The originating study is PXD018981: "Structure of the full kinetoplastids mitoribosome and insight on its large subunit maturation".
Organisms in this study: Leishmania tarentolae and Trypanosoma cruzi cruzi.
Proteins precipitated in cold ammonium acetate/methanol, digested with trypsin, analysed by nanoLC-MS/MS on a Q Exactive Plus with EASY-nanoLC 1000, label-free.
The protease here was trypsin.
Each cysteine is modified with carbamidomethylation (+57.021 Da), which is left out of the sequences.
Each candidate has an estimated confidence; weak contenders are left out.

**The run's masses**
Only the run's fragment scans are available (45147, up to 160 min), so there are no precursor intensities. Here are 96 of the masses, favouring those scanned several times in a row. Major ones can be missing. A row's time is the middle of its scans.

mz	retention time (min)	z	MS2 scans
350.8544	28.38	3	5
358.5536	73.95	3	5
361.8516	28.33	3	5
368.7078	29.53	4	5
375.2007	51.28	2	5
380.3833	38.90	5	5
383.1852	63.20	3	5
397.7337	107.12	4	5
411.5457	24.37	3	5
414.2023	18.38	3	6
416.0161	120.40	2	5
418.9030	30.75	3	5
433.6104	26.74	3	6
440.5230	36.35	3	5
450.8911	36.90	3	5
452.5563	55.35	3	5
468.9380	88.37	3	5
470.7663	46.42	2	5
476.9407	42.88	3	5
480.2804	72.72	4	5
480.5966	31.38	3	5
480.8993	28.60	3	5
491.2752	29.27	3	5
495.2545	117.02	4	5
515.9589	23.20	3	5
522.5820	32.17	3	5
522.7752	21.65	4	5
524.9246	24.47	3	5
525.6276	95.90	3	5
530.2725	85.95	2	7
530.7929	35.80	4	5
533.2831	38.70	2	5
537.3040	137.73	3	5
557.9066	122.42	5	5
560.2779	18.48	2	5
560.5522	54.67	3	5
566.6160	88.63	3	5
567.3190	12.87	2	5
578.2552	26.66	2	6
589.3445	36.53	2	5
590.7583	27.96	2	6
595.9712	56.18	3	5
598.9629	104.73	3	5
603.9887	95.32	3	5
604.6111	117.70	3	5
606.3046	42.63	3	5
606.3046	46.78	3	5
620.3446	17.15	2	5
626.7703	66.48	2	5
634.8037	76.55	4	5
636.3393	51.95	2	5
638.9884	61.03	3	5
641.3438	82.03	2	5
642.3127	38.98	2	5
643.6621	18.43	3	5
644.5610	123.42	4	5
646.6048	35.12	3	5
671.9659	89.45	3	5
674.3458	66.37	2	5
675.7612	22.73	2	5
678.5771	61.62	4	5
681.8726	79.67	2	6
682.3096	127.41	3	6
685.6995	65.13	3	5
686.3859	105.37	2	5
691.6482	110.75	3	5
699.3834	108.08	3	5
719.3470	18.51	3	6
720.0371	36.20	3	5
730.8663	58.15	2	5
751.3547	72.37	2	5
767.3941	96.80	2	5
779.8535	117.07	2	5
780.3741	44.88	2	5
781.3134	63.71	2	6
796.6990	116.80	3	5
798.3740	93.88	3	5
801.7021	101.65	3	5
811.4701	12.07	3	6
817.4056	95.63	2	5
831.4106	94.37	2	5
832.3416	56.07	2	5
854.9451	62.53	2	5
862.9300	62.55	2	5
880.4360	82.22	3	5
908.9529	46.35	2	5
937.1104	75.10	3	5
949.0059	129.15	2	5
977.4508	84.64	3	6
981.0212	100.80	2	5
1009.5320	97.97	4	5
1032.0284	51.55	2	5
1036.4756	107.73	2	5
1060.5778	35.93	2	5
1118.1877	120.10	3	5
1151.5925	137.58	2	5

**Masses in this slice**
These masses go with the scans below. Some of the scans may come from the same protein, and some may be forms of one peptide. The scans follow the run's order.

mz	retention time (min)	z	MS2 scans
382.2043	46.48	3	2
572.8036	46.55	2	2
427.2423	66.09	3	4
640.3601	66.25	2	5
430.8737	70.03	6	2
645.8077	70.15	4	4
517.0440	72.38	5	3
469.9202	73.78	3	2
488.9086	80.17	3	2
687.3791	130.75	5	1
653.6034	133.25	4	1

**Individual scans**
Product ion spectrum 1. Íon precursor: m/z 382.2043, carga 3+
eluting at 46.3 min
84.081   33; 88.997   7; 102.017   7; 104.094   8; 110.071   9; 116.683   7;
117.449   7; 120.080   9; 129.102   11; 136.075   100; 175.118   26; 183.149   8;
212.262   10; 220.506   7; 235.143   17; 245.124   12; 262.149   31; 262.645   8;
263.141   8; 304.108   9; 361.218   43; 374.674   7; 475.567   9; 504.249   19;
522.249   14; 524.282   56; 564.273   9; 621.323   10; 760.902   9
Possible sequences: {"KYETVYVSR": 0.99}
From: Ribosomal protein L9 domain-containing protein (ECC02_000778, A0A7J6YHQ6, Trypanosoma cruzi)
Peaks accounted for:
ion	m/z
Imm-K-NH3	84.081
Imm-Y	136.075
y1	175.118
y2-NH3	245.124
y2	262.149
y4(2+)	262.645
y3	361.218
b4-H2O	504.249
b4	522.249
y4	524.282
b5	621.323

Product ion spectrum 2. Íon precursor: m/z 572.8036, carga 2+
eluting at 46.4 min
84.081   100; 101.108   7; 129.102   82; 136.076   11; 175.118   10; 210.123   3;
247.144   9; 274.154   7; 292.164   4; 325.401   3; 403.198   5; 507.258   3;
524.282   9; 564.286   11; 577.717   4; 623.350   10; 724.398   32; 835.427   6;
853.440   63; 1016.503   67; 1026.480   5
Possible sequences: {"KYETVYVSR": 0.99}
From: Ribosomal protein L9 domain-containing protein (ECC02_000778, A0A7J6YHQ6, Trypanosoma cruzi)
Peaks accounted for:
ion	m/z
Imm-K-NH3	84.081
a1	101.108
Imm-Y	136.076
y1	175.118
b2-H2O	274.154
b2	292.164
b3-H2O	403.198
y4-NH3	507.258
y4	524.282
p-NH3(2+)	564.286
y5	623.350
y6	724.398
y7-H2O	835.427
y7	853.440
y8	1016.503

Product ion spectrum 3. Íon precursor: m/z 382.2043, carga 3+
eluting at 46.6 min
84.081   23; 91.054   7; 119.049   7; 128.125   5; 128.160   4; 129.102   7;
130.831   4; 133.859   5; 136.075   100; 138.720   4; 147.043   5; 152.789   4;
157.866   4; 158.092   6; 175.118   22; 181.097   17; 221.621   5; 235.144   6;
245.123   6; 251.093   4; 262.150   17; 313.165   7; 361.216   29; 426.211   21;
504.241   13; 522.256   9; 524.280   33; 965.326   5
Same precursor as scan 1 and at about the same time. The peaks in common include scan 1's b4, y1, y2, y3 and y4.
Possible sequences: {"KYETVYVSR": 0.99}
From: Ribosomal protein L9 domain-containing protein (ECC02_000778, A0A7J6YHQ6, Trypanosoma cruzi)
Peaks accounted for:
ion	m/z
Imm-K-NH3	84.081
Imm-Y	136.075
y1-NH3	158.092
y1	175.118
y2-NH3	245.123
y2	262.150
y3	361.216
b4-H2O	504.241
b4	522.256
y4	524.280

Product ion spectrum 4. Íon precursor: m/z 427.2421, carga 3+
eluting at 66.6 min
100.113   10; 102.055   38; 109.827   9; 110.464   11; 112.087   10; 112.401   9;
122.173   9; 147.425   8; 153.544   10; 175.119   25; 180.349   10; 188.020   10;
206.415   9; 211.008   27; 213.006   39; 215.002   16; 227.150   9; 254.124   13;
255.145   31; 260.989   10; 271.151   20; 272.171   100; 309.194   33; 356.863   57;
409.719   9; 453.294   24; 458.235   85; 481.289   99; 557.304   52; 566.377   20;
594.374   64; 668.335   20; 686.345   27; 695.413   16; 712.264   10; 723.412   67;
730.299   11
Possible sequences: {"NRPLLEVGEPR": 0.99}
From: Ribosomal protein L9 domain-containing protein (ECC02_000778, A0A7J6YHQ6, Trypanosoma cruzi)
Peaks accounted for:
ion	m/z
Imm-E	102.055
Imm-R-NH3	112.087
y1	175.119
b2-NH3	254.124
y2-NH3	255.145
b2	271.151
y2	272.171
a4	453.294
y4	458.235
b4	481.289
y5	557.304
a5	566.377
b5	594.374
y6-H2O	668.335
y6	686.345
b6	723.412

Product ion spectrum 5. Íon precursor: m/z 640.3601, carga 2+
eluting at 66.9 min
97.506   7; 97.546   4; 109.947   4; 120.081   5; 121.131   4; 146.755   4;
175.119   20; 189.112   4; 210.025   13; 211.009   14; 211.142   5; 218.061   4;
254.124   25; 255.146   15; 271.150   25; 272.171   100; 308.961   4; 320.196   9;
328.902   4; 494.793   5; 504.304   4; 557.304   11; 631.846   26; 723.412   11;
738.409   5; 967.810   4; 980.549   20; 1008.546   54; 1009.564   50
The same neutral mass as scan 4, in a different charge state and at about the same time. Shared peaks include that scan's b2, b6, y1, y2 and y5.
Possible sequences: {"NRPLLEVGEPR": 0.90}
From: Ribosomal protein L9 domain-containing protein (ECC02_000778, A0A7J6YHQ6, Trypanosoma cruzi)
Peaks accounted for:
ion	m/z
y1	175.119
int. PL	211.142
b2-NH3	254.124
y2-NH3	255.146
b2	271.150
y2	272.171
y5	557.304
p-NH3(2+)	631.846
b6	723.412
a9	980.549
b9	1008.546
y9	1009.564

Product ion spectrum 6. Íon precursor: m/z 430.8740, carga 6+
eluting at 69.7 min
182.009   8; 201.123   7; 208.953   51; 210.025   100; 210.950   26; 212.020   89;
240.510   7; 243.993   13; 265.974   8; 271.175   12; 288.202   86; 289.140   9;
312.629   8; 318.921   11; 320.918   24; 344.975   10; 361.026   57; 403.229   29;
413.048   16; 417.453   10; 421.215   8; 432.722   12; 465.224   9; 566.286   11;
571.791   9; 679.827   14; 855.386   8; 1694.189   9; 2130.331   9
Possible sequences: {"MKENATRYPMSEHRPGEYDIR": 0.90}
From: Ribosomal protein L9 domain-containing protein (ECC02_000778, A0A7J6YHQ6, Trypanosoma cruzi)
Peaks accounted for:
ion	m/z
y2-NH3	271.175
y2	288.202
y3	403.229
int. TRY	421.215
y4	566.286
y9(2+)	571.791
y11(2+)	679.827

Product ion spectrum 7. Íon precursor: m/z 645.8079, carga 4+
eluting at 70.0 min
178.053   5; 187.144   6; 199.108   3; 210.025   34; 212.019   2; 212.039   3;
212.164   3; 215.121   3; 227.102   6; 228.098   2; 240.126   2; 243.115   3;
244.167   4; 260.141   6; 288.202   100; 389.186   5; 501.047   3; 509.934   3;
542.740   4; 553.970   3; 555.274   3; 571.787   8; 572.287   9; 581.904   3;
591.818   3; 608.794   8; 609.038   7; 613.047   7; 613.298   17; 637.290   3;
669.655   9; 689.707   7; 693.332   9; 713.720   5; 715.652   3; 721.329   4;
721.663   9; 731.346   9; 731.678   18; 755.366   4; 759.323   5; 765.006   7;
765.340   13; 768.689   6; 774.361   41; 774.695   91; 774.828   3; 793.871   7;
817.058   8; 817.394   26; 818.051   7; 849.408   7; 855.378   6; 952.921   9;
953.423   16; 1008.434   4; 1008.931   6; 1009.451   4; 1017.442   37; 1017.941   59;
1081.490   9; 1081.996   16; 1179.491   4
Possible sequences: {"MKENATRYPMSEHRPGEYDIR": 0.90}
From: Ribosomal protein L9 domain-containing protein (ECC02_000778, A0A7J6YHQ6, Trypanosoma cruzi)
Peaks accounted for:
ion	m/z
b2-NH3	243.115
b2	260.141
y2	288.202
b3	389.186
y9(2+)	571.787
y9(2+) isotope	572.287
y20(4+)	613.047
y20(4+) isotope	613.298
y16(3+)	669.655
y17(3+)	693.332
y18(3+)	731.346
y18(3+) isotope	731.678
b19(3+)	765.006
b19(3+) isotope	765.340
y19(3+)	774.361
y19(3+) isotope	774.695
y13(2+)	793.871
y20(3+)	817.058
y7	849.408

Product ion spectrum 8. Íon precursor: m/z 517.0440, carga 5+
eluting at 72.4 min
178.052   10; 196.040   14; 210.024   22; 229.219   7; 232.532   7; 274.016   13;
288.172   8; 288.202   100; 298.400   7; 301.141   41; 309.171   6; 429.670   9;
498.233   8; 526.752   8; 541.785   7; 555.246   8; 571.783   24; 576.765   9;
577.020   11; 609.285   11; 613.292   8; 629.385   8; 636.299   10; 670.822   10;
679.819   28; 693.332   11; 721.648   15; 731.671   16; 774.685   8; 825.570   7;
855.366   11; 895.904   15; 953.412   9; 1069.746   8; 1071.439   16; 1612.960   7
Relative to scan 7, the neutral mass is about 0.98 Da heavier. The peaks in common include scan 7's y2, y9(2+) and y17(3+). Moved by the same mass, divided by the ion's charge: that scan's y18(3+) to 731.671, y19(3+) to 774.685.
Possible sequences: {"MKEN[+0.9840]ATRYPMSEHRPGEYDIR": 0.75, "something unlisted": 0.25}
From: Ribosomal protein L9 domain-containing protein (ECC02_000778, A0A7J6YHQ6, Trypanosoma cruzi), if the peptide is right
Peaks accounted for:
ion	m/z
y2	288.202
b8(2+)	498.233
y9(2+)	571.783
y10(2+)	636.299
y11-H2O(2+)	670.822
y11(2+)	679.819
y17(3+)	693.332
y18(3+)	731.671
y19(3+)	774.685

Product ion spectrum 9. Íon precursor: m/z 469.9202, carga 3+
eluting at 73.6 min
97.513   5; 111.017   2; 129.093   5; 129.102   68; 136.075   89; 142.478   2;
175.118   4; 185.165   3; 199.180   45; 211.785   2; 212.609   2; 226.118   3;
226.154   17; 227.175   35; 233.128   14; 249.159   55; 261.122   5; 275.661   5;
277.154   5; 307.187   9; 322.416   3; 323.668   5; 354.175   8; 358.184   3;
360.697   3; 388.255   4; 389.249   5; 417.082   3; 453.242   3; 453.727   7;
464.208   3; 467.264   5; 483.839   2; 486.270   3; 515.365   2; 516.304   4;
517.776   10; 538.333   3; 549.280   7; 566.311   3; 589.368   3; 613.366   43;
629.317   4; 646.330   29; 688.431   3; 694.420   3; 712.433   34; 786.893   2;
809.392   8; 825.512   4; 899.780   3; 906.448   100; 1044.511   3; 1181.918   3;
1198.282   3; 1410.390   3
Possible sequences: {"YLPKPYPCTIR": 0.99}
From: Ribosomal protein L9 domain-containing protein (ECC02_000778, A0A7J6YHQ6, Trypanosoma cruzi)
Peaks accounted for:
ion	m/z
Imm-Y	136.075
y1	175.118
int. PK	226.154
int. PY-CO	233.128
a2	249.159
int. PY	261.122
b2	277.154
y5(2+)	323.668
y3	389.249
y7(2+)	453.727
int. PKPY	486.270
y8(2+)	517.776
y4	549.280
y5	646.330
y6	809.392
y7	906.448

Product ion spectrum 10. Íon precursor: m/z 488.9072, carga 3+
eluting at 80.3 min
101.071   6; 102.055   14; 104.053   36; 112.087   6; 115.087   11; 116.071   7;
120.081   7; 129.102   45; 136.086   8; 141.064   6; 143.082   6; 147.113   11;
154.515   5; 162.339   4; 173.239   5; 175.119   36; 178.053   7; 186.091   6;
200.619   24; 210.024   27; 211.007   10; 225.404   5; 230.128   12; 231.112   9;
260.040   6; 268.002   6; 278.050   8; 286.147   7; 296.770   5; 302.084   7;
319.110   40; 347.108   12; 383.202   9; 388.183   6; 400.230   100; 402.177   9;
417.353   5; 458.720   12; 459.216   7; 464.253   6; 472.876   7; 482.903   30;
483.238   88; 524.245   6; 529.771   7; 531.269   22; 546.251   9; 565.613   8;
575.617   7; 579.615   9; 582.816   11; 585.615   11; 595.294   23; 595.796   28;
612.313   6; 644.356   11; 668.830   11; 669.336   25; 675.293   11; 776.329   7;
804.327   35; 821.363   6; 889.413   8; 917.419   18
Possible sequences: {"QFMREELMPQR": 0.99}
From: Ribosomal protein L9 domain-containing protein (ECC02_000778, A0A7J6YHQ6, Trypanosoma cruzi)
Peaks accounted for:
ion	m/z
a1	101.071
Imm-E	102.055
Imm-M	104.053
Imm-R-NH3	112.087
Imm-F	120.081
y1	175.119
y3(2+)	200.619
y2-NH3	286.147
y3-NH3	383.202
y3	400.230
b6-H2O(2+)	402.177
b7-H2O(2+)	458.720
b7-NH3(2+)	459.216
p-H2O(3+)	482.903
p-NH3(3+)	483.238
b8-H2O(2+)	524.245
y8(2+)	529.771
y4	531.269
b4-NH3	546.251
y9(2+)	595.294
y9(2+) isotope	595.796
y5	644.356
y10(2+)	668.830
b5-NH3	675.293
b6-NH3	804.327
b6	821.363
b7-NH3	917.419

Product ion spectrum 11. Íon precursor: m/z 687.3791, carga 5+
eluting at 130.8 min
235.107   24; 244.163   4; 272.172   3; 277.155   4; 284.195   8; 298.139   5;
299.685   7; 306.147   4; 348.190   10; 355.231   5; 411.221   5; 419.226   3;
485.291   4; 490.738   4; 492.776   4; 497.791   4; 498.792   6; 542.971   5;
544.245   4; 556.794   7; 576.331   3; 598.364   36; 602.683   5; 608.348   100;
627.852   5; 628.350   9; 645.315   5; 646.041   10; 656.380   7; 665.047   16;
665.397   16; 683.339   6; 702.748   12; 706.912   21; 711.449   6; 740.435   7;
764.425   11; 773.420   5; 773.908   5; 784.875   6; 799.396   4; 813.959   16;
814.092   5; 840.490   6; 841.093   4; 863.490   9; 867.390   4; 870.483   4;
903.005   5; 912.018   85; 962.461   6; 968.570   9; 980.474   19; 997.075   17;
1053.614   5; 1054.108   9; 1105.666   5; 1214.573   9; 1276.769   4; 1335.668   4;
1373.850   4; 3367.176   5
Possible sequences: {"YAIYATPEAYALLGLPVVDHGIHKEIPKTPR": 0.99}
From: Ribosomal protein L9 domain-containing protein (ECC02_000778, A0A7J6YHQ6, Trypanosoma cruzi)
Peaks accounted for:
ion	m/z
b2	235.107
y2	272.172
int. IY	277.155
int. LLG	284.195
int. PEA	298.139
y5(2+)	299.685
int. AYA	306.147
b3	348.190
int. ALLG	355.231
int. PVVD	411.221
int. AIYA	419.226
y14(3+)	542.971
y5	598.364
y16(3+)	608.348
y17(3+)	646.041
y18(3+)	665.047
b6	683.339
y19(3+)	702.748
y12(2+)	706.912
y6	711.449
y20(3+)	740.435
y13(2+)	764.425
y14(2+)	813.959
y7	840.490
y15(2+)	863.490
y16-H2O(2+)	903.005
y16(2+)	912.018
b9-H2O	962.461
y8	968.570
b9	980.474
y18(2+)	997.075
y19(2+)	1053.614
y19(2+) isotope	1054.108
y9	1105.666
b11	1214.573

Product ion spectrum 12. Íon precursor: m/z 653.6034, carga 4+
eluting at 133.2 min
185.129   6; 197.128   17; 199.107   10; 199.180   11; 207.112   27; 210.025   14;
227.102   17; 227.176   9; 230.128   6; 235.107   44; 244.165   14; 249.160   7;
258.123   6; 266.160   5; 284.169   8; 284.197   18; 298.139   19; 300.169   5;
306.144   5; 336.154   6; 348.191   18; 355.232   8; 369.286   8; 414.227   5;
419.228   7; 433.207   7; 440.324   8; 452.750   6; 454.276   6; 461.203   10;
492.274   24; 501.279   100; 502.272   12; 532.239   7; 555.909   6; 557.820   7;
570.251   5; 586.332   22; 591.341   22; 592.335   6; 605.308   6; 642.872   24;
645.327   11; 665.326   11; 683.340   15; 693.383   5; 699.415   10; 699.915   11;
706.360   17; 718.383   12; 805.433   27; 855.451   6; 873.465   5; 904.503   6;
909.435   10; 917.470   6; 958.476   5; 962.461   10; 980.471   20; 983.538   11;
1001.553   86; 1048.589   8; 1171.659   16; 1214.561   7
Relative to scan 11, the neutral mass is about 821.47 Da lighter. Recurring here: that scan's b2, b3, b6, b9 and b11. Shifted by that mass, divided by the ion's charge: scan 11's y15(2+) to 452.750 (y8(2+) here), y16(2+) to 501.279 (y9(2+) here), y18(2+) to 586.332 (y11(2+) here), y19(2+) to 642.872 (y12(2+) here).
Possible sequences: {"YAIYATPEAYALLGLPVVDHGIHK": 0.99}
From: Ribosomal protein L9 domain-containing protein (ECC02_000778, A0A7J6YHQ6, Trypanosoma cruzi)
Peaks accounted for:
ion	m/z
int. AI	185.129
int. PV	197.128
int. TP	199.107
int. LL-CO	199.180
a2	207.112
int. PE	227.102
int. LL	227.176
b2	235.107
y2-H2O	266.160
y2	284.169
int. LLG	284.197
int. PEA	298.139
int. AYA	306.144
int. YAT	336.154
b3	348.191
int. ALLG	355.232
int. AIYA	419.228
int. YATP	433.207
y8(2+)	452.750
y4	454.276
int. PEAY	461.203
y9-H2O(2+)	492.274
y9(2+)	501.279
int. PEAYA	532.239
y10(2+)	557.820
y11(2+)	586.332
y5	591.341
y12(2+)	642.872
int. PEAYAL	645.327
b6-H2O	665.326
b6	683.340
y13(2+)	699.415
y13(2+) isotope	699.915
y6	706.360
y7	805.433
y8	904.503
b8	909.435
b9-H2O	962.461
b9	980.471
y9-H2O	983.538
y9	1001.553
y11	1171.659
b11	1214.561

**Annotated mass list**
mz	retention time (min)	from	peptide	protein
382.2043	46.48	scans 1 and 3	KYETVYVSR	Ribosomal protein L9 domain-containing protein (A0A7J6YHQ6)
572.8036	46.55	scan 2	KYETVYVSR	Ribosomal protein L9 domain-containing protein (A0A7J6YHQ6)
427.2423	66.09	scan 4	NRPLLEVGEPR	Ribosomal protein L9 domain-containing protein (A0A7J6YHQ6)
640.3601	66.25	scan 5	NRPLLEVGEPR	Ribosomal protein L9 domain-containing protein (A0A7J6YHQ6)
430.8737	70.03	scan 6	MKENATRYPMSEHRPGEYDIR	Ribosomal protein L9 domain-containing protein (A0A7J6YHQ6)
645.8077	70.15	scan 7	MKENATRYPMSEHRPGEYDIR	Ribosomal protein L9 domain-containing protein (A0A7J6YHQ6)
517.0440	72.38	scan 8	MKEN[+0.9840]ATRYPMSEHRPGEYDIR (uncertain)	Ribosomal protein L9 domain-containing protein (A0A7J6YHQ6), if the peptide is right
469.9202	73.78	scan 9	YLPKPYPCTIR	Ribosomal protein L9 domain-containing protein (A0A7J6YHQ6)
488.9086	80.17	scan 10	QFMREELMPQR	Ribosomal protein L9 domain-containing protein (A0A7J6YHQ6)
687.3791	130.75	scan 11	YAIYATPEAYALLGLPVVDHGIHKEIPKTPR	Ribosomal protein L9 domain-containing protein (A0A7J6YHQ6)
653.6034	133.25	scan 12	YAIYATPEAYALLGLPVVDHGIHK	Ribosomal protein L9 domain-containing protein (A0A7J6YHQ6)

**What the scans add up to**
- Scans 1, 2, 3, 4, 5, 6, 7, 9, 10, 11 and 12: 7 peptides of Ribosomal protein L9 domain-containing protein (ECC02_000778, A0A7J6YHQ6, Trypanosoma cruzi). These scans cover residues 181-223 and 250-300 of its 380 residues. Scan 8 may belong here too.